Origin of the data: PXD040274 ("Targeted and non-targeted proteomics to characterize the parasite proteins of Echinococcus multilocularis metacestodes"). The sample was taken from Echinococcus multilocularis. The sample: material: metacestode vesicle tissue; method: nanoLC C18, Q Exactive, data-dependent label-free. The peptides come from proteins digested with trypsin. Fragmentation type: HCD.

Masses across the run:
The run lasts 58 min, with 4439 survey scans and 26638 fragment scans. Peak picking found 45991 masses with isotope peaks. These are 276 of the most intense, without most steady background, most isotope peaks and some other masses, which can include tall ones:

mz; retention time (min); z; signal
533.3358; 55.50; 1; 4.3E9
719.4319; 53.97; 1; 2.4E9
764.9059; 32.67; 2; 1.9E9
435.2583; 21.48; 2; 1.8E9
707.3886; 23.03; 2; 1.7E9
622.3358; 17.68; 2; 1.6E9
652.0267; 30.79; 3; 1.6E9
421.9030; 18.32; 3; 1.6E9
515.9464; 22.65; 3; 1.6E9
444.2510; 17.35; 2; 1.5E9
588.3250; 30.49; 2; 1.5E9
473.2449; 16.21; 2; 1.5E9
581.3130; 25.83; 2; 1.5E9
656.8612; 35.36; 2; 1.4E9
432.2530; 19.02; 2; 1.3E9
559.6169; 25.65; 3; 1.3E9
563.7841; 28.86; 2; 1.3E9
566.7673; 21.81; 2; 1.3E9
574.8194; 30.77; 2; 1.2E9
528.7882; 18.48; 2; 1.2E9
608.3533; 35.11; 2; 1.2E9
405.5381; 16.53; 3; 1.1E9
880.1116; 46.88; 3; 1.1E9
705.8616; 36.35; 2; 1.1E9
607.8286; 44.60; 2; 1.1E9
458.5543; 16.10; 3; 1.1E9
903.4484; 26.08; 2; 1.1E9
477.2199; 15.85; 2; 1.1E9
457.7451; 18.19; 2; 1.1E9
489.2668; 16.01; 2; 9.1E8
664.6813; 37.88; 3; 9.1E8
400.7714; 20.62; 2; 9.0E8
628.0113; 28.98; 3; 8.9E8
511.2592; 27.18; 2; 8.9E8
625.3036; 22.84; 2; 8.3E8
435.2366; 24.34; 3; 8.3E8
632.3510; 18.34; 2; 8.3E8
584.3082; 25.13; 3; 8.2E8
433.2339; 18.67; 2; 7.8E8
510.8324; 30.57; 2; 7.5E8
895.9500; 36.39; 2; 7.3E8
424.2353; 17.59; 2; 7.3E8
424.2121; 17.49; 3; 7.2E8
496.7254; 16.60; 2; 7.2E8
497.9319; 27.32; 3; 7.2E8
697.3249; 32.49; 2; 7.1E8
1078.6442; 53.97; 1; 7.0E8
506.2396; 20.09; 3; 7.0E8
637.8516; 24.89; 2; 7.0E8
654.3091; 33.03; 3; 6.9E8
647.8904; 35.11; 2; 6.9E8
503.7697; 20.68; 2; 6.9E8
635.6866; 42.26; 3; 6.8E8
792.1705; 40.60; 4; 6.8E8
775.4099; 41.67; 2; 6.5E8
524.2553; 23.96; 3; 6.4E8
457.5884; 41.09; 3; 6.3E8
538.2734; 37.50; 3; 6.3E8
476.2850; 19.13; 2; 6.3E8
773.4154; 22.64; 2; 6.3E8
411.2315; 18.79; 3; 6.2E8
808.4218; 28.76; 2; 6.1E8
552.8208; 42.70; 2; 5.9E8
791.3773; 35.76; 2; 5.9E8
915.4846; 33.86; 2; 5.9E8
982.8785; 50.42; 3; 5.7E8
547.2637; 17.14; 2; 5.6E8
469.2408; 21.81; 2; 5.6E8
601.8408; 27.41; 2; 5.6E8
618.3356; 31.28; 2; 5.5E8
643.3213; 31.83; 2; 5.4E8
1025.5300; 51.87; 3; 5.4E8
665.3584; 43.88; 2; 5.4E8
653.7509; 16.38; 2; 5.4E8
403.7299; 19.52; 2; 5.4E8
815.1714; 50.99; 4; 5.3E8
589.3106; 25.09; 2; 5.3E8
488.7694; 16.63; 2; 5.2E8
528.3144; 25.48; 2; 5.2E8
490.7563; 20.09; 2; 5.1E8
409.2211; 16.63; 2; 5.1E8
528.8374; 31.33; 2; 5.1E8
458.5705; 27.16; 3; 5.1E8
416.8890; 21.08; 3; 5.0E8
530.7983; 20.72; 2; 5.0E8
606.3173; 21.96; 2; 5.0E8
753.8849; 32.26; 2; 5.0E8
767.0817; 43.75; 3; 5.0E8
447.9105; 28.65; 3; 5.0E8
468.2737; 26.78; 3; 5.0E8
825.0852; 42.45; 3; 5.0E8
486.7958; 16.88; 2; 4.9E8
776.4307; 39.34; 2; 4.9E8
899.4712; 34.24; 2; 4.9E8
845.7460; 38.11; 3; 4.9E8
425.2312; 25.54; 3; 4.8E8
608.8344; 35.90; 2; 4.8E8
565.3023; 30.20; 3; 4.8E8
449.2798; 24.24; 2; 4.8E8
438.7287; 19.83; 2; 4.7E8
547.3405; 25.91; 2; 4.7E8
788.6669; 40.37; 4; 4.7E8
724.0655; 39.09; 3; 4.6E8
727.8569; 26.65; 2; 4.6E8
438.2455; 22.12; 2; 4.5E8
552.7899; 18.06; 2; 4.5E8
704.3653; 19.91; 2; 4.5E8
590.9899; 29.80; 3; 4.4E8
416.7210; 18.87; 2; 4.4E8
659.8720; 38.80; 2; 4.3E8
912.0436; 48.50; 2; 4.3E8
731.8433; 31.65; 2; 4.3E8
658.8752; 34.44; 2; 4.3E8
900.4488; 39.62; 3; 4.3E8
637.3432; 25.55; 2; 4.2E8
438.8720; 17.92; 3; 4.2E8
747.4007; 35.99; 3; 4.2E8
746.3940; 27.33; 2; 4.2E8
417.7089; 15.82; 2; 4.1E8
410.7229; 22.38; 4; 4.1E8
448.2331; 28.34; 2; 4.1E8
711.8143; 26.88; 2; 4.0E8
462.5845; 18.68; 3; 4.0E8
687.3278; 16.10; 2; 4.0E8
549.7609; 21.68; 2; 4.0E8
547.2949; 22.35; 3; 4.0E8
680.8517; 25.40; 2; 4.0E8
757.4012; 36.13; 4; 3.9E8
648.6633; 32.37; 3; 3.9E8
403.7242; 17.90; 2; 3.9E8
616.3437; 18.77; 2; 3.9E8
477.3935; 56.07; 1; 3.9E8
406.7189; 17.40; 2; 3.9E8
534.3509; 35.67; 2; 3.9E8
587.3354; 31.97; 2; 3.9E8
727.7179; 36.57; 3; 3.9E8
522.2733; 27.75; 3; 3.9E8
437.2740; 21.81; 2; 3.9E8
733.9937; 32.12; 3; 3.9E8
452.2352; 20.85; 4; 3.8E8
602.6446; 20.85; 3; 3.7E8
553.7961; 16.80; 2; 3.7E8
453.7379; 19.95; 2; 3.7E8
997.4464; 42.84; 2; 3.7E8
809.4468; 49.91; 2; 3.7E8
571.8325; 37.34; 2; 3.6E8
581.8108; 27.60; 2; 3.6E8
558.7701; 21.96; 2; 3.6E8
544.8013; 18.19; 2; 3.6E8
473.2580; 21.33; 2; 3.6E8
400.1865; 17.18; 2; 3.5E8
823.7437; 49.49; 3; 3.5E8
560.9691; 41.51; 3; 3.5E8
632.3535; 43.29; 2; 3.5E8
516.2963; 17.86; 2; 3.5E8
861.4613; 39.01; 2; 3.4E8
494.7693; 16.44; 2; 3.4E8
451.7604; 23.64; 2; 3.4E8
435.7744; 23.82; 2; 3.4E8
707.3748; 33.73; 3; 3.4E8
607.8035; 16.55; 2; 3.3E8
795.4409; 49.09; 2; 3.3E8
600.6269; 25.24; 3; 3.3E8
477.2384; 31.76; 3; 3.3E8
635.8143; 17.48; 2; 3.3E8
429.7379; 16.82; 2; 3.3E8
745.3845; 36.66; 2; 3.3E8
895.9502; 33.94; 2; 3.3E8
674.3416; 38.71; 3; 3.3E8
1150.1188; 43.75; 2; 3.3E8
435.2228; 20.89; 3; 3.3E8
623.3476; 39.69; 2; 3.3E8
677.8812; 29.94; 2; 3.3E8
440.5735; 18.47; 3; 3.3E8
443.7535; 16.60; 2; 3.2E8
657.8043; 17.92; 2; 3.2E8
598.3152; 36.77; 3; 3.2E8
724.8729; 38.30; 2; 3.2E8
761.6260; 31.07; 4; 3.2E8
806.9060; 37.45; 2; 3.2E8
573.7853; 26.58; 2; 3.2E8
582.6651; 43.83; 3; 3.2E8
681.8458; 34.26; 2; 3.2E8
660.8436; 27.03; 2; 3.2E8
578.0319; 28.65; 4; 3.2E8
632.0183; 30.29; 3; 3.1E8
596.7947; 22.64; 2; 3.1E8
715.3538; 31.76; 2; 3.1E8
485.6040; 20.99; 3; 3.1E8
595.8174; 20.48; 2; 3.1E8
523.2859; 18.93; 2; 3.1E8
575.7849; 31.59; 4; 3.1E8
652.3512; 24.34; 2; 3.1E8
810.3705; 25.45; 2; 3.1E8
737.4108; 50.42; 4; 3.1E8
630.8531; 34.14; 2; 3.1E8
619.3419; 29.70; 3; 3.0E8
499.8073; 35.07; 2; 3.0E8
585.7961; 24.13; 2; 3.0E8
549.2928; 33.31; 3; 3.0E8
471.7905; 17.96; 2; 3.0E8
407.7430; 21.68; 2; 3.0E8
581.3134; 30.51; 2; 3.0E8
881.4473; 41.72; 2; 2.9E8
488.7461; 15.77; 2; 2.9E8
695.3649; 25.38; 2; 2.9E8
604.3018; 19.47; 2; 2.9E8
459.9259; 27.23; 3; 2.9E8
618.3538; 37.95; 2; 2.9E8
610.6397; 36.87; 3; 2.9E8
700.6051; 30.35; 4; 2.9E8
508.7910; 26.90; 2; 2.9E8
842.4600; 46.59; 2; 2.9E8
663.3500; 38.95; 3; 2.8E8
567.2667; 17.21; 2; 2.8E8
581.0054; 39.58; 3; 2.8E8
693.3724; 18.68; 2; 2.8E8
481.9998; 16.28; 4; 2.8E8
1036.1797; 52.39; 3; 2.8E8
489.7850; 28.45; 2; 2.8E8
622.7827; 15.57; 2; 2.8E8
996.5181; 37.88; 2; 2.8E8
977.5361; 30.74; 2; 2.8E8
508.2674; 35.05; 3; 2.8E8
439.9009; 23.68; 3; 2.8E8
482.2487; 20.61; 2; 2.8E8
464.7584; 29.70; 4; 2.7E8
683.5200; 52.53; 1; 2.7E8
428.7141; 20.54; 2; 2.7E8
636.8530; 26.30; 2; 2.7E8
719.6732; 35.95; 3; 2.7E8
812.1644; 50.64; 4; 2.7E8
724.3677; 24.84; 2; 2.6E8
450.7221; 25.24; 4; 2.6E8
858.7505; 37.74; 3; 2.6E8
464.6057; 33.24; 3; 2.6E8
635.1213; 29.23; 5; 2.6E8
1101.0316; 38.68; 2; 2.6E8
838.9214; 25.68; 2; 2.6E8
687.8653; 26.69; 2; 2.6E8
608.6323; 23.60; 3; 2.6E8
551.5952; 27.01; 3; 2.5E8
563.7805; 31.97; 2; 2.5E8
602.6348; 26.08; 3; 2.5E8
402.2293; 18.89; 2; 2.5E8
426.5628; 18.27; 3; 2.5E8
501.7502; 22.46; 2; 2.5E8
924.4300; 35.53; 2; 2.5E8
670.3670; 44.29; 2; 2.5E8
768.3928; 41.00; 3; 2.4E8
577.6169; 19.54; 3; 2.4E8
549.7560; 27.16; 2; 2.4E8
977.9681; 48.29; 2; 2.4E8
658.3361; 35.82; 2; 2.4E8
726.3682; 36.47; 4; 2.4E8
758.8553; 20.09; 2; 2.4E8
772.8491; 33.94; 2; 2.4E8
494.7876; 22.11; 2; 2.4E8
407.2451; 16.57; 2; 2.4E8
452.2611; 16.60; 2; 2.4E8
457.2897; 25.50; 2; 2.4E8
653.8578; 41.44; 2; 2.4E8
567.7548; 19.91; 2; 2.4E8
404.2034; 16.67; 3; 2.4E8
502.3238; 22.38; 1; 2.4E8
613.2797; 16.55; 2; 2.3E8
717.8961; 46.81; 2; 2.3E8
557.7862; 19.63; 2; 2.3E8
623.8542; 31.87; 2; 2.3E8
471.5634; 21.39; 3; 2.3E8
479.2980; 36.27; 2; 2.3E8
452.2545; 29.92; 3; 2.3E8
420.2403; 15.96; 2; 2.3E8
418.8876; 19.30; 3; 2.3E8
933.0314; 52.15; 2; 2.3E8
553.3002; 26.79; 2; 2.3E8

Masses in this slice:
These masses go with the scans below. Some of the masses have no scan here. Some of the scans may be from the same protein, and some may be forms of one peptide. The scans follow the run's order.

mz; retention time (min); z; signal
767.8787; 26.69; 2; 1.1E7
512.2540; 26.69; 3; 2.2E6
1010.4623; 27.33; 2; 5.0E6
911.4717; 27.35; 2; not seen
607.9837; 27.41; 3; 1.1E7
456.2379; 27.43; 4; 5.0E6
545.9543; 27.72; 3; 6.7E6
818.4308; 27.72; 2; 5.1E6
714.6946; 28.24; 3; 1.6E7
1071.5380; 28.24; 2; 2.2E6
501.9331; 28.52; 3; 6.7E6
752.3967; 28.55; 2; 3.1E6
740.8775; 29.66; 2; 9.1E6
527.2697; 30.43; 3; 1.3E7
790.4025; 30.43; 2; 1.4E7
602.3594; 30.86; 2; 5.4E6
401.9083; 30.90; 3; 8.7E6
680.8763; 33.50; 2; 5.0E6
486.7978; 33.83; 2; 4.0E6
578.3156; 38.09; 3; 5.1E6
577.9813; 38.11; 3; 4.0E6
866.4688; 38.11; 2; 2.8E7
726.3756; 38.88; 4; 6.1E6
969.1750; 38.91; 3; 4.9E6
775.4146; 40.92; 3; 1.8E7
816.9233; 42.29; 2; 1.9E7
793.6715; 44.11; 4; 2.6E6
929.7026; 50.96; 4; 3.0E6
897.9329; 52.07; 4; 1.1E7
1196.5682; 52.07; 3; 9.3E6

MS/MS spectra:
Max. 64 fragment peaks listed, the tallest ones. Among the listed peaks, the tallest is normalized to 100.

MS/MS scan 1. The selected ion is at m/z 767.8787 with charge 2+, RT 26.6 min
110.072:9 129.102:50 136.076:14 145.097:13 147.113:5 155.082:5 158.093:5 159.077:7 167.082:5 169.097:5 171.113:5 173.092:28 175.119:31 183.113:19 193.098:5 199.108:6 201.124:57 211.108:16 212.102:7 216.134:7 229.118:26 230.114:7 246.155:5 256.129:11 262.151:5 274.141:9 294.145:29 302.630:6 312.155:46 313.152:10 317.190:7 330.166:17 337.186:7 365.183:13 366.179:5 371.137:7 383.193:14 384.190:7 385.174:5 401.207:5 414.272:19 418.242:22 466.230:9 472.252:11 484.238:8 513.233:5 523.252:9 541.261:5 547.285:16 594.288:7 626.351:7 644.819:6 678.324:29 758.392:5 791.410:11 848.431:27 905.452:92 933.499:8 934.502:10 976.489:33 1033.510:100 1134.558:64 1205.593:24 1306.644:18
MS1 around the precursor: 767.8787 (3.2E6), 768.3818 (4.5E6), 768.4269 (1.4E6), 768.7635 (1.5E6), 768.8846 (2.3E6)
What each peak is: 175.119 y1 +R; 246.155 y2 +A; 317.190 y3 +A; 418.242 y4 +T; 547.285 y5 +E; 678.324 y6 +M; 791.410 y7 +L; 848.431 y8 +G; 905.452 y9 +G; 976.489 y10 +A; 1033.510 y11 +G; 1134.558 y12 +T; 1205.593 y13 +A; 1306.644 y14 +T; 229.118 b2 +EV; 330.166 b3 +T; 401.207 b4 +A; 158.093 y1-NH3; 644.819 y14-H2O 2+; 211.108 b2-H2O; 312.155 b3-H2O; 383.193 b4-H2O; 484.238 b5-H2O; 541.261 b6-H2O; 201.124 a2; 145.097 int TA-CO; 155.082 int TA-H2O; 159.077 int TG; 171.113 int GL; 173.092 int TA; 212.102 int ATG-H2O; 230.114 int ATG; 256.129 int TAT-H2O; 274.141 int TAT
Top candidate: EVTATGAGGLMETAAR (high, 99%)
Protein: Dynactin subunit (EmuJ_000871600, A0A068YCT6)

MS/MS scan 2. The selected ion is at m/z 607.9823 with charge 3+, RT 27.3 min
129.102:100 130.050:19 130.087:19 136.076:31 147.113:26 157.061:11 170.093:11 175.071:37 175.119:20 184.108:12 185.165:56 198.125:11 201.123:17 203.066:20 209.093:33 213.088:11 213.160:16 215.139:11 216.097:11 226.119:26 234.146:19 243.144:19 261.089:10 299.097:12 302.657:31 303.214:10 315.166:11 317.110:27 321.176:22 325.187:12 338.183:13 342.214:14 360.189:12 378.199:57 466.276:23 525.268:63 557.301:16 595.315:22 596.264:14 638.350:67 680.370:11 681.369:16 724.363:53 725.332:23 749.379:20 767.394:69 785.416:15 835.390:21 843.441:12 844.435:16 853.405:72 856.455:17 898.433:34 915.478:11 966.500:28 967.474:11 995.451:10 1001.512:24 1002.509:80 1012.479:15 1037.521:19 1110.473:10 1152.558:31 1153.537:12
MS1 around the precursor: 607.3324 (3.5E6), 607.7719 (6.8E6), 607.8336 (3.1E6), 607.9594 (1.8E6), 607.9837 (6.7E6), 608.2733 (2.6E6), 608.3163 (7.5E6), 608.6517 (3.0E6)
What each peak is: 147.113 y1 +K; 303.214 y2 +R; 466.276 y3 +Y; 595.315 y4 +E; 724.363 y5 +E; 853.405 y6 +E; 966.500 y7 +L; 1037.521 y8 +A; 1152.558 y9 +D; 243.144 b2 +NK; 342.214 b3 +V; 557.301 b5 +NT; 785.416 b7 +LD; 856.455 b8 +A; 129.102 y1-H2O; 130.087 y1-NH3; 835.390 y6-H2O; 226.119 b2-NH3; 325.187 b3-NH3; 767.394 b7-H2O; 315.166 int VNT; 136.076 imm Y
Top candidate: NKVNTLDALEEEYRK (high, 99%)
Protein: Solute carrier family 43 (EmuJ_000763900, A0A068YCZ1)
Probably mixed in: DSNMELFGSSK [z=2] - 203.066 b2; 234.146 y2; 317.110 b3; 321.176 y3; 378.199 y4; 525.268 y5; 638.350 y6; 898.433 y8; 1012.479 y9

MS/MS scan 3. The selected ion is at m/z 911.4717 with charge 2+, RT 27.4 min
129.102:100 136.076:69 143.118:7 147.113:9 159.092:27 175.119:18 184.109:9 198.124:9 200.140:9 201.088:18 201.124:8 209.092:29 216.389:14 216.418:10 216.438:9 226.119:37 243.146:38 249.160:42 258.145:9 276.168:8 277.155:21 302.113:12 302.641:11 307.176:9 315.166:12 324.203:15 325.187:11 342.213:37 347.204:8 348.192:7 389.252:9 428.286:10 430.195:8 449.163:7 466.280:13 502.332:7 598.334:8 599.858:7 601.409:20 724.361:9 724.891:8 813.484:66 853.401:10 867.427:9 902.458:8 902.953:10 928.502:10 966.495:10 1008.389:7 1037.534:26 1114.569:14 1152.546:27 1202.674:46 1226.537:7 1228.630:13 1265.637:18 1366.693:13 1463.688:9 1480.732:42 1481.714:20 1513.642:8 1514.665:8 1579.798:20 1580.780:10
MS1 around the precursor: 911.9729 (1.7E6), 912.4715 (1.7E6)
The same neutral mass as scan 2, in a different charge state and at about the same time. Recurring here: scan 2's b3, y1, y3, y5, y6, y7, y8 and y9.
What each peak is: 147.113 y1 +K; 466.280 y3 +YR; 724.361 y5 +EE; 853.401 y6 +E; 966.495 y7 +L; 1037.534 y8 +A; 1152.546 y9 +D; 1265.637 y10 +L; 1366.693 y11 +T; 1480.732 y12 +N; 1579.798 y13 +V; 243.146 b2 +NK; 342.213 b3 +V; 129.102 y1-H2O; 1463.688 y12-NH3; 226.119 b2-NH3; 324.203 b3-H2O; 325.187 b3-NH3; 902.458 precursor-H2O 2+; 902.953 precursor-NH3 2+; 315.166 int VNT; 136.076 imm Y
Top candidate: NKVNTLDALEEEYRK (high, 99%)
Protein: Solute carrier family 43 (EmuJ_000763900, A0A068YCZ1)

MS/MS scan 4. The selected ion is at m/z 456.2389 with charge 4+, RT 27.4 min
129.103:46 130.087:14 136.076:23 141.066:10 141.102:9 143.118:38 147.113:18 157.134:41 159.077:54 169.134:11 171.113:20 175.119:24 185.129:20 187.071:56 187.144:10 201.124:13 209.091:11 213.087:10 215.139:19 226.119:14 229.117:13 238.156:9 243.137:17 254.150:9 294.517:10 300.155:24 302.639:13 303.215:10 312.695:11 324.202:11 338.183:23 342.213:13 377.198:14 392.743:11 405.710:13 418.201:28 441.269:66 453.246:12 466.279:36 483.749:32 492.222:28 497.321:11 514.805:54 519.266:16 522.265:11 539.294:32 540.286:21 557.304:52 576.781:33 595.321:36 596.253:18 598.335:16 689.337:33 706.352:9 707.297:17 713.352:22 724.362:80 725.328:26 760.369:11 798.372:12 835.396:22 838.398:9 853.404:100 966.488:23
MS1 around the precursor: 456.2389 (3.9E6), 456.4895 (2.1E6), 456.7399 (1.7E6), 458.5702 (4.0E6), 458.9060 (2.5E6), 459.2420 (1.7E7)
The same neutral mass as scan 2, in a different charge state and at about the same time. The peaks in common include that scan's b5, y1, y2, y3, y4, y5, y6 and y7.
What each peak is: 147.113 y1 +K; 303.215 y2 +R; 466.279 y3 +Y; 595.321 y4 +E; 724.362 y5 +E; 853.404 y6 +E; 966.488 y7 +L; 483.749 y7 2+; 519.266 y8 2+ +A; 576.781 y9 2+ +D; 342.213 b3 +NKV; 557.304 b5 +NT; 760.369 b13 2+; 129.103 y1-H2O; 130.087 y1-NH3; 706.352 y5-H2O; 835.396 y6-H2O; 418.201 y6-H2O 2+; 226.119 b2-NH3; 324.202 b3-H2O; 539.294 b5-H2O; 157.134 int AL-CO; 159.077 int DA-CO; 185.129 int AL; 187.071 int DA; 187.144 int TL-CO; 201.124 int LD-CO; 215.139 int TL; 229.117 int LD; 300.155 int LDA; 136.076 imm Y
Top candidate: NKVNTLDALEEEYRK (high, 99%)
Protein: Solute carrier family 43 (EmuJ_000763900, A0A068YCZ1)

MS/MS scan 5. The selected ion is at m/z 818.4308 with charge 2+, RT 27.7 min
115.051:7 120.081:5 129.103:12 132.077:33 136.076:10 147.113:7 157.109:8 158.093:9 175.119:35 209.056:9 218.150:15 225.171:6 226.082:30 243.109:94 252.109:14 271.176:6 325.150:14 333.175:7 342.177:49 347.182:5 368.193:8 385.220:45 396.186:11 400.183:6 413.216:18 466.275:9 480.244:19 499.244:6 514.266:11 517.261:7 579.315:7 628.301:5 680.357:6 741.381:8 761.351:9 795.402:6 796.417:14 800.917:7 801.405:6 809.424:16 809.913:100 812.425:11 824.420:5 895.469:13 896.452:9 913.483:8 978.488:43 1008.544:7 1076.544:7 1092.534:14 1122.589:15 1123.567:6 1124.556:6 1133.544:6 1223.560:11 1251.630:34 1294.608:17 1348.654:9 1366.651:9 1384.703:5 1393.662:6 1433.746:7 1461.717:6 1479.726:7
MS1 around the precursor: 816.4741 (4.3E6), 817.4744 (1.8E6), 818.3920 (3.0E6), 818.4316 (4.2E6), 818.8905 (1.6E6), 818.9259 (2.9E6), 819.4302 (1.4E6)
What each peak is: 175.119 y1 +R; 824.420 y7; 895.469 y8 +A; 1008.544 y9 +L; 1122.589 y10 +N; 1251.630 y11 +E; 1366.651 y12 +D; 1479.726 y13 +I; 385.220 b3 +RID; 514.266 b4 +E; 628.301 b5 +N; 741.381 b6 +L; 812.425 b7 +A; 913.483 b8 +T; 1076.544 b9 +Y; 1133.544 b10 +G; 1348.654 b12 +SQ; 1461.717 b13 +L; 157.109 y1-H2O; 158.093 y1-NH3; 271.176 y2-NH3; 368.193 b3-NH3; 795.402 b7-NH3; 896.452 b8-NH3; 809.424 precursor-H2O 2+; 809.913 precursor-NH3 2+; 136.076 imm Y
Top candidate: RIDENLATYGSQLR (high, 99%)
Protein: Dynactin subunit (EmuJ_000871600, A0A068YCT6)
Probably mixed in: NQVAMNPSNTVFDAK [z=2] - 147.113 y1; 218.150 y2; 243.109 b2; 333.175 y3; 342.177 b3; 413.216 b4; 480.244 y4; 579.315 y5; 680.357 y6; 978.488 y9; 1092.534 y10; 1294.608 y12

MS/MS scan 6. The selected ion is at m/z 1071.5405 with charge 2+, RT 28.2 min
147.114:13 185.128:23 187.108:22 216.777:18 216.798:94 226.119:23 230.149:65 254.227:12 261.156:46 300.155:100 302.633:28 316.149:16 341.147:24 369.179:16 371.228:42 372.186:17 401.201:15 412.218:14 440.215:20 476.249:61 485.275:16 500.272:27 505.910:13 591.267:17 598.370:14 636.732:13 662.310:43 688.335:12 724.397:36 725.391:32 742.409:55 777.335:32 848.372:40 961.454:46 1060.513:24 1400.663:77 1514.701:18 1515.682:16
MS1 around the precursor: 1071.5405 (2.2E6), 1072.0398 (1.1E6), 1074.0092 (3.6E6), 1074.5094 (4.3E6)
What each peak is: 147.114 y1 +K; 261.156 y2 +N; 476.249 y4 +SQ; 591.267 y5 +D; 662.310 y6 +A; 777.335 y7 +D; 848.372 y8 +A; 961.454 y9 +L; 1060.513 y10 +V; 1400.663 y13 +PEN; 1514.701 y14 +N; 185.128 b2 +LA; 300.155 b3 +D; 500.272 b5 +VT; 742.409 b7 +KN; 372.186 y3-NH3; 724.397 b7-H2O; 230.149 int TK; 316.149 int DVT; 341.147 int NPE; 440.215 int PENV
Top candidate: LADVTKNPENVLADADSQNK (high, 99%)
Protein: Dynactin subunit (EmuJ_000871600, A0A068YCT6)

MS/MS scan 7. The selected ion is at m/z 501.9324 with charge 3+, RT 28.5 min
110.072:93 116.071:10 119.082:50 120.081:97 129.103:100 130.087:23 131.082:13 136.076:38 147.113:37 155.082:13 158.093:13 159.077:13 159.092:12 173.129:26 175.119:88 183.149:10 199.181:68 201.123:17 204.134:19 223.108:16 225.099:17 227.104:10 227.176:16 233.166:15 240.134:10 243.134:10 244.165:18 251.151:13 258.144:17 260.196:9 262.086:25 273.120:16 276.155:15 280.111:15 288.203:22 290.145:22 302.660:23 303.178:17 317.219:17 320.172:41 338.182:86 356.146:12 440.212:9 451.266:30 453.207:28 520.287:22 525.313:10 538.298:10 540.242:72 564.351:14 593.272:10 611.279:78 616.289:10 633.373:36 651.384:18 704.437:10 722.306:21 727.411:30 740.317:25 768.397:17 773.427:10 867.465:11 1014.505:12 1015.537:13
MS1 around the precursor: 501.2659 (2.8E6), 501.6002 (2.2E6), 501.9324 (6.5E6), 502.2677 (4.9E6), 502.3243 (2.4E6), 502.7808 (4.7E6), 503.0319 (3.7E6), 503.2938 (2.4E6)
What each peak is: 175.119 y1 +R; 290.145 y2 +D; 453.207 y3 +Y; 227.104 y3 2+; 540.242 y4 +S; 611.279 y5 +A; 740.317 y6 +E; 201.123 b2 +IS; 338.182 b3 +H; 451.266 b4 +I; 564.351 b5 +L; 651.384 b6 +S; 158.093 y1-NH3; 273.120 y2-NH3; 593.272 y5-H2O; 722.306 y6-H2O; 320.172 b3-H2O; 633.373 b6-H2O; 173.129 a2; 131.082 int AS-CO; 159.077 int AS; 199.181 int IL-CO; 225.099 int SH; 227.176 int IL; 243.134 int LE; 251.151 int HI; 110.072 imm H; 136.076 imm Y
Top candidate: ISHILSLEASYDR (high, 99%)
Protein: Solute carrier family 43 (EmuJ_000763900, A0A068YCZ1)

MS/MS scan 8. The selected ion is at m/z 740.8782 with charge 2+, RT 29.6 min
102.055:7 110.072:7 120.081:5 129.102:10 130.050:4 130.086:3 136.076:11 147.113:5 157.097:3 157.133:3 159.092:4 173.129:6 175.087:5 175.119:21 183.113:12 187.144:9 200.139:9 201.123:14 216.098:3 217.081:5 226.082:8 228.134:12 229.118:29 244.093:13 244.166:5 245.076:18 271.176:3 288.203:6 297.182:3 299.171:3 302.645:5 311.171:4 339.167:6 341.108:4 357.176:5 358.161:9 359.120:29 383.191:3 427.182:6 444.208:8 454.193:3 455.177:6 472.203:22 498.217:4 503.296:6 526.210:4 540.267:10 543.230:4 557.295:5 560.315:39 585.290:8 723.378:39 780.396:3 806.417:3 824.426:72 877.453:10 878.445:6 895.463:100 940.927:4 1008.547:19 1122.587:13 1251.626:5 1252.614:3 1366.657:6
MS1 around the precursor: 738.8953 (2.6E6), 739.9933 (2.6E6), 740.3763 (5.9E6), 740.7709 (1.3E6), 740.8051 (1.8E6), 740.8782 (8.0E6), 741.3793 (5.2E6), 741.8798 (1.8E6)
What each peak is: 175.119 y1 +R; 288.203 y2 +L; 503.296 y4 +SQ; 560.315 y5 +G; 723.378 y6 +Y; 824.426 y7 +T; 895.463 y8 +A; 1008.547 y9 +L; 1122.587 y10 +N; 1251.626 y11 +E; 1366.657 y12 +D; 229.118 b2 +ID; 358.161 b3 +E; 472.203 b4 +N; 585.290 b5 +L; 271.176 y2-NH3; 806.417 y7-H2O; 877.453 y8-H2O; 454.193 b4-H2O; 455.177 b4-NH3; 201.123 a2; 444.208 a4; 557.295 a5; 200.139 int NL-CO; 216.098 int SQ; 217.081 int DE-CO; 226.082 int EN-H2O; 228.134 int NL; 244.093 int EN; 245.076 int DE; 299.171 int NLA; 339.167 int ENL-H2O; 341.108 int DEN-H2O; 357.176 int ENL; 359.120 int DEN; 102.055 imm E; 136.076 imm Y
Top candidate: IDENLATYGSQLR with an M+1 precursor (high, 99%)
Protein: Dynactin subunit (EmuJ_000871600, A0A068YCT6)

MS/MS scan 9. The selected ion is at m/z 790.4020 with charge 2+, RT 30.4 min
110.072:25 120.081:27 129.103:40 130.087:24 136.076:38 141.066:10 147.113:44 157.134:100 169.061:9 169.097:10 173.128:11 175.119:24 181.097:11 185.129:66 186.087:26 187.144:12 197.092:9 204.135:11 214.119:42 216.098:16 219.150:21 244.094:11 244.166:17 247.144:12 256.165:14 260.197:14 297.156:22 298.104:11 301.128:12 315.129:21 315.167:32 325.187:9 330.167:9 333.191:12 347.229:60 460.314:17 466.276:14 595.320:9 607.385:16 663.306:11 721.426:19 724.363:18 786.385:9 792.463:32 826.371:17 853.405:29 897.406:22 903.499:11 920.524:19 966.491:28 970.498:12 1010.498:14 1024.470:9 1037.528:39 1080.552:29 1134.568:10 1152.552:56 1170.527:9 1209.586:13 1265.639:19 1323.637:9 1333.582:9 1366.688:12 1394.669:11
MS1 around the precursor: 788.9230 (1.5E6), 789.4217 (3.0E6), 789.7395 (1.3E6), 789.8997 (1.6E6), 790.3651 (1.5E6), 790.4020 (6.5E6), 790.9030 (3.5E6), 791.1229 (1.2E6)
Compared with scan 2, this peptide measures about 242.14 Da lighter. Recurring here: that scan's y1, y3, y4, y5, y6, y7, y8 and y9. Shifted by that mass: that scan's b5 to 315.167 (b3 here).
What each peak is: 147.113 y1 +K; 466.276 y3 +YR; 595.320 y4 +E; 724.363 y5 +E; 853.405 y6 +E; 966.491 y7 +L; 1037.528 y8 +A; 1152.552 y9 +D; 1265.639 y10 +L; 1366.688 y11 +T; 214.119 b2 +VN; 315.167 b3 +T; 129.103 y1-H2O; 130.087 y1-NH3; 197.092 b2-NH3; 297.156 b3-H2O; 330.167 int TLD; 136.076 imm Y
Top candidate: VNTLDALEEEYRK (high, 99%)
Protein: Solute carrier family 43 (EmuJ_000763900, A0A068YCZ1)

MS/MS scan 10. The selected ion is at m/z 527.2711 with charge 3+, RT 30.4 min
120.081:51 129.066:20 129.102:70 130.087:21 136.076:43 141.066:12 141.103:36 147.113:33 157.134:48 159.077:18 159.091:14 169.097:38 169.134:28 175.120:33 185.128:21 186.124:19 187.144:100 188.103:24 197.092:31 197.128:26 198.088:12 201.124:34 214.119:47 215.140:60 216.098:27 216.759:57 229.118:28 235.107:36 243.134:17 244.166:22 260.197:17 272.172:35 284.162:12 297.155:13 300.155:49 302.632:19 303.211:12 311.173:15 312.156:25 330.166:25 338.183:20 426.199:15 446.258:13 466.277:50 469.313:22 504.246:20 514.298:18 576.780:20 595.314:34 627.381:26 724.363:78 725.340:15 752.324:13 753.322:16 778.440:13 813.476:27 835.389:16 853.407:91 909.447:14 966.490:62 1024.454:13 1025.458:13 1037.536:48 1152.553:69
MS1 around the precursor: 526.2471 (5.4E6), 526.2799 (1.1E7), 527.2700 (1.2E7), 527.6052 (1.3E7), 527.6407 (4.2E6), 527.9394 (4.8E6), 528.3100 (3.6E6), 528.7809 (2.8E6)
Same neutral mass as scan 9, at another charge and at about the same time. Shared peaks include scan 9's y1, y3, y4, y5, y6, y7, y8 and y9.
What each peak is: 147.113 y1 +K; 303.211 y2 +R; 466.277 y3 +Y; 595.314 y4 +E; 724.363 y5 +E; 853.407 y6 +E; 966.490 y7 +L; 1037.536 y8 +A; 1152.553 y9 +D; 576.780 y9 2+; 214.119 b2 +VN; 129.102 y1-H2O; 130.087 y1-NH3; 835.389 y6-H2O; 197.092 b2-NH3; 297.155 b3-H2O; 186.124 a2; 300.155 int LDA; 312.156 int TLD-H2O; 330.166 int TLD; 136.076 imm Y
Top candidate: VNTLDALEEEYRK (high, 99%)
Protein: Solute carrier family 43 (EmuJ_000763900, A0A068YCZ1)

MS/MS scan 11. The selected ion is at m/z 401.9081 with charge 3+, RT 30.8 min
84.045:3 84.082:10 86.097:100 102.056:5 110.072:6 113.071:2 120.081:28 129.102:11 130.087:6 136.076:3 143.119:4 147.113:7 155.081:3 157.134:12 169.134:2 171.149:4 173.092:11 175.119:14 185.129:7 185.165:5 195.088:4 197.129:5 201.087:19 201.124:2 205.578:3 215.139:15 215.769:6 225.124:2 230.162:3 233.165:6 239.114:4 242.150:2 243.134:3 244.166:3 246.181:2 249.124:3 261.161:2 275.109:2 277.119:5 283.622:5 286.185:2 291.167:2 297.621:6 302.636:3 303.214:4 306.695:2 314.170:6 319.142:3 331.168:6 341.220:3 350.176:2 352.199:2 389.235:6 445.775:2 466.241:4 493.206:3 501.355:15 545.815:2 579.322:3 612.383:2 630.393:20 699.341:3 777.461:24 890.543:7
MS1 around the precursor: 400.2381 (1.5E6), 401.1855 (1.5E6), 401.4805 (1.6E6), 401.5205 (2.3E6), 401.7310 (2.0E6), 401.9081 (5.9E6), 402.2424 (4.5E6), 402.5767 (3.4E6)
What each peak is: 175.119 y1 +R; 303.214 y2 +K; 501.355 y4 +VV; 630.393 y5 +E; 777.461 y6 +F; 389.235 y6 2+; 890.543 y7 +L; 445.775 y7 2+; 545.815 y9 2+ +AE; 185.129 b2 +IA; 314.170 b3 +E; 286.185 y2-NH3; 612.383 y5-H2O; 306.695 y5-H2O 2+; 157.134 a2; 173.092 int AE-CO; 201.087 int AE; 215.139 int EL-CO; 225.124 int EL-H2O; 233.165 int LF-CO; 243.134 int EL; 249.124 int FE-CO; 261.161 int LF; 277.119 int FE; 84.045 imm E-H2O; 84.082 imm K-NH3; 86.097 imm L/I; 102.056 imm E; 120.081 imm F
Top candidate: IAELFEVVKR (high, 99%)
Protein: Dynactin subunit (EmuJ_000871600, A0A068YCT6)
Probably mixed in: THINLIVIGHVDSGK [z=4] - 147.113 y1; 239.114 b2; 291.167 y3; 352.199 b3; 466.241 b4; 579.322 b5; 699.341 y7

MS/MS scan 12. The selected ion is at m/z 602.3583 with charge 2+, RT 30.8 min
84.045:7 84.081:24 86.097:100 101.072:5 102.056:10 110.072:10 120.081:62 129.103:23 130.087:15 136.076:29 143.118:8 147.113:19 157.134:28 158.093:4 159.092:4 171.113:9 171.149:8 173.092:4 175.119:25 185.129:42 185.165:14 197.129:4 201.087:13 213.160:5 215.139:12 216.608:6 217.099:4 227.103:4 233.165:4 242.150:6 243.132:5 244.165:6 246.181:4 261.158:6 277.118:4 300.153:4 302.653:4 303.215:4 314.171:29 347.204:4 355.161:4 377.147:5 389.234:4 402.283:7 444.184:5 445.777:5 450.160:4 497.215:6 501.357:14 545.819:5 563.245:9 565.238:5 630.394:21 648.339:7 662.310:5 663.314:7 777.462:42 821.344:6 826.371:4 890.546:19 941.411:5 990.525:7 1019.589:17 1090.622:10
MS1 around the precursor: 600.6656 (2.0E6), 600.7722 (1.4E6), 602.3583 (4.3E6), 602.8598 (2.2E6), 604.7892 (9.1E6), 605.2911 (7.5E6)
Same neutral mass as scan 11, at another charge and at about the same time. The peaks in common include scan 11's y1, y2, y5, y6, y6 2+, y7, y7 2+ and y9 2+.
What each peak is: 175.119 y1 +R; 303.215 y2 +K; 402.283 y3 +V; 630.394 y5 +EV; 777.462 y6 +F; 389.234 y6 2+; 890.546 y7 +L; 445.777 y7 2+; 1019.589 y8 +E; 1090.622 y9 +A; 545.819 y9 2+; 185.129 b2 +IA; 314.171 b3 +E; 158.093 y1-NH3; 157.134 a2; 173.092 int AE-CO; 201.087 int AE; 215.139 int EL-CO; 233.165 int LF-CO; 243.132 int EL; 261.158 int LF; 277.118 int FE; 84.045 imm E-H2O; 84.081 imm K-NH3; 86.097 imm L/I; 102.056 imm E; 120.081 imm F
Top candidate: IAELFEVVKR (high, 99%)
Protein: Dynactin subunit (EmuJ_000871600, A0A068YCT6)

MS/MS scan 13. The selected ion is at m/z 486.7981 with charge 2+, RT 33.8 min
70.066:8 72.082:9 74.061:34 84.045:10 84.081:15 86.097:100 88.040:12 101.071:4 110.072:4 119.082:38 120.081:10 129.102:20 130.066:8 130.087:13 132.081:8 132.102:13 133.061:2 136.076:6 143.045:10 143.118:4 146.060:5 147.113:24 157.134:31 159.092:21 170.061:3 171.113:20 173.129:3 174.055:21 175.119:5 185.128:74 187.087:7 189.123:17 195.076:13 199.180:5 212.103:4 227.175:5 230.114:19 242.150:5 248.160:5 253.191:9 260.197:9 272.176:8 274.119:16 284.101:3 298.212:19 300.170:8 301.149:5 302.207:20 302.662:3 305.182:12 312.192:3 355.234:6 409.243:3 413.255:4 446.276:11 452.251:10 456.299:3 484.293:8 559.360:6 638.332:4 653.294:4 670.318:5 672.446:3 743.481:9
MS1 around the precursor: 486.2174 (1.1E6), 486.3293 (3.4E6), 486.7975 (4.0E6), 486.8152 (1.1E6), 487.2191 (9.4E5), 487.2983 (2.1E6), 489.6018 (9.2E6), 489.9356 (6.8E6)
What each peak is: 147.113 y1 +K; 260.197 y2 +I; 446.276 y3 +W; 559.360 y4 +L; 672.446 y5 +L; 743.481 y6 +A; 230.114 b2 +TQ; 301.149 b3 +A; 129.102 y1-H2O; 130.087 y1-NH3; 212.103 b2-H2O; 74.061 a1; 298.212 int ALL; 413.255 int LLW; 484.293 int ALLW; 84.045 imm Q-NH3; 84.081 imm K-NH3; 86.097 imm L/I; 101.071 imm Q; 159.092 imm W
Top candidate: TQALLWIK (high, 99%)
Protein: Solute carrier family 43 (EmuJ_000763900, A0A068YCZ1)

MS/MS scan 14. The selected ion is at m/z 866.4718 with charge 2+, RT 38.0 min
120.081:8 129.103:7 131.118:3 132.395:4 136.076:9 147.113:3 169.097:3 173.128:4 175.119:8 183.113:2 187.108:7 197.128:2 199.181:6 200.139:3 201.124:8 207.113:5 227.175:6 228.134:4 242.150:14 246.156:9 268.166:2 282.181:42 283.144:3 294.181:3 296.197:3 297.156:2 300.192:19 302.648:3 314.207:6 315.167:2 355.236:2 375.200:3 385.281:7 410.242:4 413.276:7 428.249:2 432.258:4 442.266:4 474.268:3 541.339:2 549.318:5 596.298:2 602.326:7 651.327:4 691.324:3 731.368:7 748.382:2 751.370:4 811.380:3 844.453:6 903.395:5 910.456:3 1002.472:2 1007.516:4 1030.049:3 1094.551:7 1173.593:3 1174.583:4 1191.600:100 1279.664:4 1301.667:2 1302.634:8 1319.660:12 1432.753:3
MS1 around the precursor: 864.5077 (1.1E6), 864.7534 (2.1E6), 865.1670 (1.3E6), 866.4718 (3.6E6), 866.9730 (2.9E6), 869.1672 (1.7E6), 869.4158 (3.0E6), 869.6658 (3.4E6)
What each peak is: 175.119 y1 +R; 246.156 y2 +A; 375.200 y3 +E; 474.268 y4 +V; 602.326 y5 +Q; 731.368 y6 +E; 844.453 y7 +L; 1007.516 y8 +Y; 1094.551 y9 +S; 1191.600 y10 +P; 1319.660 y11 +Q; 1432.753 y12 +L; 187.108 b2 +VS; 300.192 b3 +L; 413.276 b4 +L; 541.339 b5 +Q; 1173.593 y10-H2O; 1174.583 y10-NH3; 1302.634 y11-NH3; 651.327 y11-H2O 2+; 169.097 b2-H2O; 282.181 b3-H2O; 385.281 a4; 173.128 int SL-CO; 183.113 int SL-H2O; 199.181 int LL-CO; 200.139 int QV-CO; 201.124 int SL; 227.175 int LL; 228.134 int QV; 242.150 int LQ; 296.197 int SLL-H2O; 314.207 int SLL; 355.236 int LLQ; 442.266 int SLLQ; 136.076 imm Y
Top candidate: VSLLQPSYLEQVEAR (high, 99%)
Protein: Dynactin subunit (EmuJ_000871600, A0A068YCT6)

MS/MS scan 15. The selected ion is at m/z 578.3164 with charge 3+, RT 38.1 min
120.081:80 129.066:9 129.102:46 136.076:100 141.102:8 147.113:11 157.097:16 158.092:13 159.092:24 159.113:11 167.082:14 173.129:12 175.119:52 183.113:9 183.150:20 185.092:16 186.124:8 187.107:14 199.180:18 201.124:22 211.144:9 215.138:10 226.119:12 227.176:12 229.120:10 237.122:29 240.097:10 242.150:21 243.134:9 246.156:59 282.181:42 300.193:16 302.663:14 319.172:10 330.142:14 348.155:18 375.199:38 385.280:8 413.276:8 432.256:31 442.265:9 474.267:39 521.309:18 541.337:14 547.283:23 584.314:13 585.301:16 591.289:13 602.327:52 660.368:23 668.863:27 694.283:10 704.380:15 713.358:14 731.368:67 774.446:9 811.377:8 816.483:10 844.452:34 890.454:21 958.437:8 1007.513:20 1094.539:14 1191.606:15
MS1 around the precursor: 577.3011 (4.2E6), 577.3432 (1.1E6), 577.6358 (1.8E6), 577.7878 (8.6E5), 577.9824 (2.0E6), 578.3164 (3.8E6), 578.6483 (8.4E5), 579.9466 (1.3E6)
What each peak is: 175.119 y1 +R; 246.156 y2 +A; 375.199 y3 +E; 474.267 y4 +V; 602.327 y5 +Q; 731.368 y6 +E; 844.452 y7 +L; 1007.513 y8 +Y; 1094.539 y9 +S; 1191.606 y10 +P; 187.107 b2 +VS; 300.193 b3 +L; 413.276 b4 +L; 541.337 b5 +Q; 158.092 y1-NH3; 584.314 y5-H2O; 585.301 y5-NH3; 713.358 y6-H2O; 282.181 b3-H2O; 159.113 a2; 385.280 a4; 157.097 int PS-CO; 167.082 int PS-H2O; 173.129 int SL-CO; 183.113 int SL-H2O; 185.092 int PS; 199.180 int LL-CO; 201.124 int SL; 215.138 int LE-CO; 226.119 int QP; 227.176 int LL; 229.120 int VE; 242.150 int LQ; 243.134 int LE; 330.142 int PSY-H2O; 348.155 int PSY; 442.265 int SLLQ; 136.076 imm Y
Top candidate: VSLLQPSYLEQVEAR with an M+1 precursor (high, 99%)
Protein: Dynactin subunit (EmuJ_000871600, A0A068YCT6)

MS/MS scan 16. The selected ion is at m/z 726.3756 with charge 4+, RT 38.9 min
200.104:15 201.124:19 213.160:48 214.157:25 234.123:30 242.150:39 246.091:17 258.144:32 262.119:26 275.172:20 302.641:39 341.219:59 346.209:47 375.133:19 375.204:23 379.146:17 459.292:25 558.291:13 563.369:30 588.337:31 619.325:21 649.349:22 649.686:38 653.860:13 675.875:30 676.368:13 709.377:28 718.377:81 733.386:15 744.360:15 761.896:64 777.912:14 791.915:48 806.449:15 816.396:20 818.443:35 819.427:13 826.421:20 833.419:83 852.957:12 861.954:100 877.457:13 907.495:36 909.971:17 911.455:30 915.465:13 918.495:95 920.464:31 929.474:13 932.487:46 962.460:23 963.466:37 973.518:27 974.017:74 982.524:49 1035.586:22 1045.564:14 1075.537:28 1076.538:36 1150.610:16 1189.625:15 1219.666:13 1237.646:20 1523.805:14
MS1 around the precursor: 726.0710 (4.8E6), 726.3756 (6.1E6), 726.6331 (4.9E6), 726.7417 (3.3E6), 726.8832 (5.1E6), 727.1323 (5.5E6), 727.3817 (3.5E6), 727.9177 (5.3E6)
What each peak is: 275.172 y2 +QK; 346.209 y3 +A; 459.292 y4 +I; 588.337 y5 +E; 833.419 y7 +NM; 932.487 y8 +V; 1045.564 y9 +L; 1219.666 b11; 653.860 b12 2+ +S; 718.377 b13 2+ +E; 791.915 b14 2+ +F; 929.474 b17 2+ +STS; 258.144 y2-NH3; 816.396 y7-NH3; 915.465 y8-NH3; 558.291 y10-NH3 2+; 709.377 b13-H2O 2+; 826.421 b15-H2O 2+; 920.464 b17-H2O 2+; 375.133 int NME
Top candidate: LKDLQTLHAQASEFSTSLVNMEIAQK (fairly high, 90%)
Protein: Dynactin subunit (EmuJ_000871600, A0A068YCT6)
Probably mixed in: VIQLSLGDLSDKTQDIFRK [z=3] - 213.160 b2; 341.219 b3; 563.369 y4; 806.449 y6; 907.495 y7; 1237.646 y10

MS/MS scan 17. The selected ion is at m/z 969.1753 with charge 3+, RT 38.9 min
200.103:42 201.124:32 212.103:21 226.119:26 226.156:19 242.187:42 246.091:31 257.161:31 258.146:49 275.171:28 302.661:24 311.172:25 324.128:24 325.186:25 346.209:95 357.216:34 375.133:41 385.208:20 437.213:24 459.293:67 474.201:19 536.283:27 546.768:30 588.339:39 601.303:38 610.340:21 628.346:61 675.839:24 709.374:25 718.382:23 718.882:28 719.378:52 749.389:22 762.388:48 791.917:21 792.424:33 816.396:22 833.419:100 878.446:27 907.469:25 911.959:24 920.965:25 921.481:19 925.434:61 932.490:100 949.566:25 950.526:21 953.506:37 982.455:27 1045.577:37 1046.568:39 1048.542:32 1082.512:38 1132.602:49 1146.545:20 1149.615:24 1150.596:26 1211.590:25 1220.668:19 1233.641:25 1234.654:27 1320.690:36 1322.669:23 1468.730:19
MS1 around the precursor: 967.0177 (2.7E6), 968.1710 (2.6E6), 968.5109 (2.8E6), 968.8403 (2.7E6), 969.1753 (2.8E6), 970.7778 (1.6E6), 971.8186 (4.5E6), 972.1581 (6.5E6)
What each peak is: 275.171 y2 +QK; 346.209 y3 +A; 459.293 y4 +I; 588.339 y5 +E; 719.378 y6 +M; 833.419 y7 +N; 932.490 y8 +V; 1045.577 y9 +L; 1132.602 y10 +S; 1233.641 y11 +T; 1320.690 y12 +S; 242.187 b2 +LK; 357.216 b3 +D; 610.340 b11 2+; 718.382 b13 2+ +SE; 791.917 b14 2+ +F; 257.161 y2-H2O; 258.146 y2-NH3; 816.396 y7-NH3; 1322.669 y24-NH3 2+; 709.374 b13-H2O 2+; 920.965 b17-NH3 2+; 200.103 int AQ; 201.124 int SL; 246.091 int NM; 375.133 int NME; 474.201 int VNME; 718.882 b13 2+ 13C; 792.424 b14 2+ 13C; 1234.654 y11 13C
Top candidate: LKDLQTLHAQASEFSTSLVNMEIAQK with an M+3 precursor (high, 99%)
Protein: Dynactin subunit (EmuJ_000871600, A0A068YCT6)

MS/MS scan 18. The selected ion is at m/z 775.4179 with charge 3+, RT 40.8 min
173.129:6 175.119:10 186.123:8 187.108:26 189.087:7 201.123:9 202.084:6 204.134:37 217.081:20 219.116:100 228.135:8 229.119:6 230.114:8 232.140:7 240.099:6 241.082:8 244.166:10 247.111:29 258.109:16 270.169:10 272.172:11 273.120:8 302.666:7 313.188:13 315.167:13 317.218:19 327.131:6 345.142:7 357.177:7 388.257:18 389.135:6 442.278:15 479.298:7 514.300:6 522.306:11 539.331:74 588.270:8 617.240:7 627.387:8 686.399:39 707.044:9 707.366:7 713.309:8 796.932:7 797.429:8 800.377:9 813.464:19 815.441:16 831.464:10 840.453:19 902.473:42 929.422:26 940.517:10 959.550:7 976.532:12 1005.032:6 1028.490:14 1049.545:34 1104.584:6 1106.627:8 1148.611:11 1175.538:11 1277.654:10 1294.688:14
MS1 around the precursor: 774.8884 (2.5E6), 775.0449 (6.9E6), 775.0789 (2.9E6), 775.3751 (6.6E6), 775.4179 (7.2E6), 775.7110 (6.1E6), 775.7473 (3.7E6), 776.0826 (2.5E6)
What each peak is: 204.134 y2 +GK; 317.218 y3 +I; 388.257 y4 +A; 244.166 y5 2+ +V; 831.464 y8 +ENT; 959.550 y9 +K; 1106.627 y10 +F; 1294.688 y12 +ST; 796.932 y15 2+ +NAL; 840.453 y16 2+ +S; 940.517 y18 2+ +SL; 1005.032 y19 2+ +E; 187.108 b2 +SV; 315.167 b3 +Q; 186.123 y2-H2O; 273.120 int SNA; 327.131 int QES-H2O; 345.142 int QES; 357.177 int VQE; 797.429 y15 2+ 13C
Top candidate: SVQESLSNALSTFKENTVAIGK with an M+1 precursor (fairly high, 90%)
Protein: Dynactin subunit (EmuJ_000871600, A0A068YCT6)

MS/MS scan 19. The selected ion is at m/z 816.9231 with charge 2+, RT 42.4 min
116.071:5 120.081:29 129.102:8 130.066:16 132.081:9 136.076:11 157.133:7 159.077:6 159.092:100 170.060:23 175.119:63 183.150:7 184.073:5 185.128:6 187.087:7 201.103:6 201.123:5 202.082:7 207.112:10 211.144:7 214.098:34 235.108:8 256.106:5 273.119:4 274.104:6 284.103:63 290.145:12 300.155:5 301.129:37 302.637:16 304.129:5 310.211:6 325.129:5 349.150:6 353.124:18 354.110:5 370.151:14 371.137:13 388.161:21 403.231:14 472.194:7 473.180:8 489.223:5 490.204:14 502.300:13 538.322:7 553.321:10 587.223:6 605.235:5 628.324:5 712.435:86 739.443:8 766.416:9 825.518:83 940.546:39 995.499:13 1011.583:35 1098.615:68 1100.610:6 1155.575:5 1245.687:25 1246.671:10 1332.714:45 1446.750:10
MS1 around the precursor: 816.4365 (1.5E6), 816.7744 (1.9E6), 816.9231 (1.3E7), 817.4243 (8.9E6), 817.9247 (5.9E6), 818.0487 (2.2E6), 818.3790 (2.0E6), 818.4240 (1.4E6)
What each peak is: 175.119 y1 +R; 290.145 y2 +D; 403.231 y3 +I; 502.300 y4 +V; 712.435 y6 +PI; 825.518 y7 +L; 940.546 y8 +D; 1011.583 y9 +A; 1098.615 y10 +S; 1245.687 y11 +F; 1332.714 y12 +S; 1446.750 y13 +N; 301.129 b2 +WN; 388.161 b3 +S; 273.119 y2-NH3; 284.103 b2-NH3; 370.151 b3-H2O; 371.137 b3-NH3; 605.235 b5-NH3; 159.077 int SA; 183.150 int LP-CO; 184.073 int NS-H2O; 202.082 int NS; 207.112 int SF-CO; 211.144 int LP; 235.108 int SF; 274.104 int SAD; 300.155 int ADL; 310.211 int PIV; 349.150 int NSF; 538.322 int PIVID; 120.081 imm F; 159.092 imm W
Top candidate: WNSFSADLPIVIDR (high, 99%)
Protein: Dynactin subunit (EmuJ_000871600, A0A068YCT6)

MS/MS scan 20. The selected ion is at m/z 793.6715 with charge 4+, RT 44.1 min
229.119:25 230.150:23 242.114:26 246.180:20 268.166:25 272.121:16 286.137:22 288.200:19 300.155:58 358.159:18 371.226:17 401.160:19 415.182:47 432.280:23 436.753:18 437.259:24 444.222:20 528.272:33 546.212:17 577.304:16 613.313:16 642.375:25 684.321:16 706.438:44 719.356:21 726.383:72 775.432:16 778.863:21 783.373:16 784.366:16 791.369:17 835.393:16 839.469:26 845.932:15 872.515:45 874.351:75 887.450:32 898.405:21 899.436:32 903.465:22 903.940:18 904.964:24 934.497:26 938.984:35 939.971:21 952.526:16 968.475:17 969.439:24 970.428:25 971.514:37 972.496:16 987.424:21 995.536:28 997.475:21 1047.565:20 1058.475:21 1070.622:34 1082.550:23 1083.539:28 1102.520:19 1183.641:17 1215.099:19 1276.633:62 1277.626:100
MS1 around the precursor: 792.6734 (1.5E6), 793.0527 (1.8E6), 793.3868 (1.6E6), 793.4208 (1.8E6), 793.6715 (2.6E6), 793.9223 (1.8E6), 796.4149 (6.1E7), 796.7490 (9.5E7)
What each peak is: 246.180 y2 +VK; 903.465 y16 2+; 938.984 y17 2+ +A; 995.536 y18 2+ +L; 300.155 b3 +LAD; 839.469 b8; 1082.550 b10 +EN
Top candidate: LADVTKNPENVLADADSQNKIAELFEVVK with an M+1 precursor (medium, 75%)
Protein: Dynactin subunit (EmuJ_000871600, A0A068YCT6), if the peptide is right

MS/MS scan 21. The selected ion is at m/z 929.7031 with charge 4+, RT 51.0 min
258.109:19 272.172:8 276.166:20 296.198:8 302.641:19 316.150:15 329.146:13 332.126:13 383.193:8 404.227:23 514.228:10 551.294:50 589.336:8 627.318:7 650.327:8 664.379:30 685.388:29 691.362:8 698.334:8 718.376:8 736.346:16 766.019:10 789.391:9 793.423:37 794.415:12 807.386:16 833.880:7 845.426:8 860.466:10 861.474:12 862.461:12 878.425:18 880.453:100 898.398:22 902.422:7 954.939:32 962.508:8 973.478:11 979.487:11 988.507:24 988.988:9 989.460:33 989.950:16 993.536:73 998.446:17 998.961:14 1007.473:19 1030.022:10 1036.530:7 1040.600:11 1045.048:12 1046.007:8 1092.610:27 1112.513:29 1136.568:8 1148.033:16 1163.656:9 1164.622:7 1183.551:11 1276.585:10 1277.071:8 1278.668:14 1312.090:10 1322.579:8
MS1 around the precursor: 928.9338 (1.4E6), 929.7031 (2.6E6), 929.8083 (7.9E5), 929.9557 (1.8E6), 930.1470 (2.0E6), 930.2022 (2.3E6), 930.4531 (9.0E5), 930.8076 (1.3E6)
What each peak is: 276.166 y2 +TR; 404.227 y3 +Q; 551.294 y4 +F; 664.379 y5 +L; 793.423 y6 +E; 880.453 y7 +S; 993.536 y8 +L; 1092.610 y9 +V; 1163.656 y10 +A; 1278.668 y11 +D; 736.346 b6; 807.386 b7 +A; 878.425 b8 +A; 1007.473 b9 +E; 1322.579 b12 +GEE; 833.880 b15 2+ +KES; 898.398 b16 2+ +E; 954.939 b17 2+ +L; 998.446 b18 2+ +S; 1112.513 b20 2+ +LD; 1148.033 b21 2+ +A; 1183.551 b22 2+ +A; 1276.585 b24 2+ +AD; 1312.090 b25 2+ +A; 789.391 b7-H2O; 989.460 b9-H2O; 989.950 b18-NH3 2+; 1046.007 b19-H2O 2+; 258.109 int AEG; 316.150 int SLD; 329.146 int AAEG
Top candidate: KDSYELAAEGEEKESELSLDAAADAVLSELFQTR with an M+1 precursor (high, 99%)
Protein: Solute carrier family 43 (EmuJ_000763900, A0A068YCZ1)

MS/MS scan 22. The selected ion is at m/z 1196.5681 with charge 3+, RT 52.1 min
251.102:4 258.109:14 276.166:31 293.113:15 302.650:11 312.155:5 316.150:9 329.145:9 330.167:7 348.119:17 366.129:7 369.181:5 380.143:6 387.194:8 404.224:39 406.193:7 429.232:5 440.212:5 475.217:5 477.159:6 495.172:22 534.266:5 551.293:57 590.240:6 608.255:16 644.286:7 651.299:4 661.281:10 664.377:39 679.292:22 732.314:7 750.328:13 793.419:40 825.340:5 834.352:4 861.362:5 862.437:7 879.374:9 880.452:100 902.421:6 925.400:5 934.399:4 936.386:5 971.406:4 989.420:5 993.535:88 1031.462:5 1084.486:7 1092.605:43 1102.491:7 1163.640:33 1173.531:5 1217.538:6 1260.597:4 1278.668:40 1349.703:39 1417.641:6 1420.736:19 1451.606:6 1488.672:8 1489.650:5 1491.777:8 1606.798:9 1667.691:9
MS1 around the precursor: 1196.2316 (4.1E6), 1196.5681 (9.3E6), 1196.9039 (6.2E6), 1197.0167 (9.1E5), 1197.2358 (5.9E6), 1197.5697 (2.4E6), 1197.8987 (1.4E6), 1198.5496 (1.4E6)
What each peak is: 276.166 y2 +TR; 404.224 y3 +Q; 551.293 y4 +F; 664.377 y5 +L; 793.419 y6 +E; 880.452 y7 +S; 993.535 y8 +L; 1092.605 y9 +V; 1163.640 y10 +A; 1278.668 y11 +D; 1349.703 y12 +A; 1420.736 y13 +A; 1491.777 y14 +A; 1606.798 y15 +D; 366.129 b3 +DSY; 495.172 b4 +E; 608.255 b5 +L; 679.292 b6 +A; 750.328 b7 +A; 879.374 b8 +E; 936.386 b9 +G; 1451.606 b13; 1667.691 b15 +SE; 834.352 b15 2+; 934.399 b17 2+ +LS; 387.194 y3-NH3; 534.266 y4-NH3; 862.437 y7-H2O; 348.119 b3-H2O; 477.159 b4-H2O; 590.240 b5-H2O; 661.281 b6-H2O; 732.314 b7-H2O; 861.362 b8-H2O; 825.340 b15-H2O 2+; 925.400 b17-H2O 2+; 651.299 a6; 251.102 int SY; 258.109 int AEG; 293.113 int YE; 312.155 int SEL-H2O; 316.150 int SLD; 329.145 int AAEG; 330.167 int SEL; 380.143 int SYE; 406.193 int YEL; 429.232 int LSLD
Top candidate: DSYELAAEGEEKESELSLDAAADAVLSELFQTR with an M+1 precursor (high, 99%)
Protein: Solute carrier family 43 (EmuJ_000763900, A0A068YCZ1)

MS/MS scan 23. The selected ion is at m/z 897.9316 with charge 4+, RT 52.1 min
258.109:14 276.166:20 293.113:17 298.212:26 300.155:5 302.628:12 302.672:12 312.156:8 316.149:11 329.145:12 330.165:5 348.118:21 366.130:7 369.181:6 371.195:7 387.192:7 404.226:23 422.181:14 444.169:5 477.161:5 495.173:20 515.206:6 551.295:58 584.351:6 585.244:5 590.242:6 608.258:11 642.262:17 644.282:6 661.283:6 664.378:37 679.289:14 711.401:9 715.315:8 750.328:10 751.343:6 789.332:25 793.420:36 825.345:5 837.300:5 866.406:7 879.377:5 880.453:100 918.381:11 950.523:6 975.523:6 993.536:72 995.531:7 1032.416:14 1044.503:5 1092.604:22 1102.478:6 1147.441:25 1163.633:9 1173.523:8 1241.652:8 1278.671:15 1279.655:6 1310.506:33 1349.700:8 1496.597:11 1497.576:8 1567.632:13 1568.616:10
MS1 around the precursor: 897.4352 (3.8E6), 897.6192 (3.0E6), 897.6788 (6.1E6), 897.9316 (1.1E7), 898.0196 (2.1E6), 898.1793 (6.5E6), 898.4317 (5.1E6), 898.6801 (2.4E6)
What each peak is: 276.166 y2 +TR; 404.226 y3 +Q; 551.295 y4 +F; 664.378 y5 +L; 793.420 y6 +E; 880.453 y7 +S; 993.536 y8 +L; 1092.604 y9 +V; 1163.633 y10 +A; 1278.671 y11 +D; 1349.700 y12 +A; 366.130 b3 +DSY; 495.173 b4 +E; 608.258 b5 +L; 679.289 b6 +A; 750.328 b7 +A; 879.377 b8 +E; 975.523 y8-H2O; 348.118 b3-H2O; 477.161 b4-H2O; 590.242 b5-H2O; 661.283 b6-H2O; 918.381 b9-H2O; 825.345 b15-H2O 2+; 258.109 int AEG; 293.113 int YE; 300.155 int LDA; 312.156 int SEL-H2O; 316.149 int SLD; 329.145 int AAEG; 330.165 int SEL; 371.195 int LDAA
Top candidate: DSYELAAEGEEKESELSLDAAADAVLSELFQTR with an M+2 precursor (high, 99%)
Protein: Solute carrier family 43 (EmuJ_000763900, A0A068YCZ1)

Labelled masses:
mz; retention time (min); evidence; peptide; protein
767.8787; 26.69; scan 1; EVTATGAGGLMETAAR; Dynactin subunit (A0A068YCT6)
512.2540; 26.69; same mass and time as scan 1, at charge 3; EVTATGAGGLMETAAR; Dynactin subunit (A0A068YCT6)
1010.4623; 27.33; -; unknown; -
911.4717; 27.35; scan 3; NKVNTLDALEEEYRK; Solute carrier family 43 (A0A068YCZ1)
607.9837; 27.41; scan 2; NKVNTLDALEEEYRK; Solute carrier family 43 (A0A068YCZ1)
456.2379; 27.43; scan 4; NKVNTLDALEEEYRK; Solute carrier family 43 (A0A068YCZ1)
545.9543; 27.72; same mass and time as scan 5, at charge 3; RIDENLATYGSQLR; Dynactin subunit (A0A068YCT6)
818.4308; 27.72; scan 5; RIDENLATYGSQLR; Dynactin subunit (A0A068YCT6)
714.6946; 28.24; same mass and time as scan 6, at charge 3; LADVTKNPENVLADADSQNK; Dynactin subunit (A0A068YCT6)
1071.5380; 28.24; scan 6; LADVTKNPENVLADADSQNK; Dynactin subunit (A0A068YCT6)
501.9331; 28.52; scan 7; ISHILSLEASYDR; Solute carrier family 43 (A0A068YCZ1)
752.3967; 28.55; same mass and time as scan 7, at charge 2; ISHILSLEASYDR; Solute carrier family 43 (A0A068YCZ1)
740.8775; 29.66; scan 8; IDENLATYGSQLR with an M+1 precursor; Dynactin subunit (A0A068YCT6)
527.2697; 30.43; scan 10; VNTLDALEEEYRK; Solute carrier family 43 (A0A068YCZ1)
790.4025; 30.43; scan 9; VNTLDALEEEYRK; Solute carrier family 43 (A0A068YCZ1)
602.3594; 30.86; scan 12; IAELFEVVKR; Dynactin subunit (A0A068YCT6)
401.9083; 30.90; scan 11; IAELFEVVKR; Dynactin subunit (A0A068YCT6)
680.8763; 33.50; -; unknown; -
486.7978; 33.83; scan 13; TQALLWIK; Solute carrier family 43 (A0A068YCZ1)
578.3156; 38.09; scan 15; VSLLQPSYLEQVEAR with an M+1 precursor; Dynactin subunit (A0A068YCT6)
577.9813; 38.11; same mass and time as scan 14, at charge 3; VSLLQPSYLEQVEAR; Dynactin subunit (A0A068YCT6)
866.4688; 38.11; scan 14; VSLLQPSYLEQVEAR; Dynactin subunit (A0A068YCT6)
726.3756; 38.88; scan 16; LKDLQTLHAQASEFSTSLVNMEIAQK; Dynactin subunit (A0A068YCT6)
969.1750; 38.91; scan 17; LKDLQTLHAQASEFSTSLVNMEIAQK with an M+3 precursor; Dynactin subunit (A0A068YCT6)
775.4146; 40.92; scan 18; SVQESLSNALSTFKENTVAIGK with an M+1 precursor; Dynactin subunit (A0A068YCT6)
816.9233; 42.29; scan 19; WNSFSADLPIVIDR; Dynactin subunit (A0A068YCT6)
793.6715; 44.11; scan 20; LADVTKNPENVLADADSQNKIAELFEVVK with an M+1 precursor (uncertain); Dynactin subunit (A0A068YCT6), if the peptide is right
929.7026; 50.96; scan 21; KDSYELAAEGEEKESELSLDAAADAVLSELFQTR with an M+1 precursor; Solute carrier family 43 (A0A068YCZ1)
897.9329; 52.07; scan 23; DSYELAAEGEEKESELSLDAAADAVLSELFQTR with an M+2 precursor; Solute carrier family 43 (A0A068YCZ1)
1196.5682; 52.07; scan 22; DSYELAAEGEEKESELSLDAAADAVLSELFQTR with an M+1 precursor; Solute carrier family 43 (A0A068YCZ1)

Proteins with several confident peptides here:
- Scans 1, 5, 6, 8, 11, 12, 14, 15, 16, 17, 18 and 19: 9 peptides of Dynactin subunit (EmuJ_000871600, A0A068YCT6). These scans cover residues 243-258, 263-277 and 285-390 of its 395 residues. Scan 20 may belong here too.
- Scans 2, 3, 4, 7, 9, 10, 13, 21, 22 and 23: 6 peptides of Solute carrier family 43 (EmuJ_000763900, A0A068YCZ1). These scans cover residues 223-237, 247-280 and 360-380 of its 500 residues.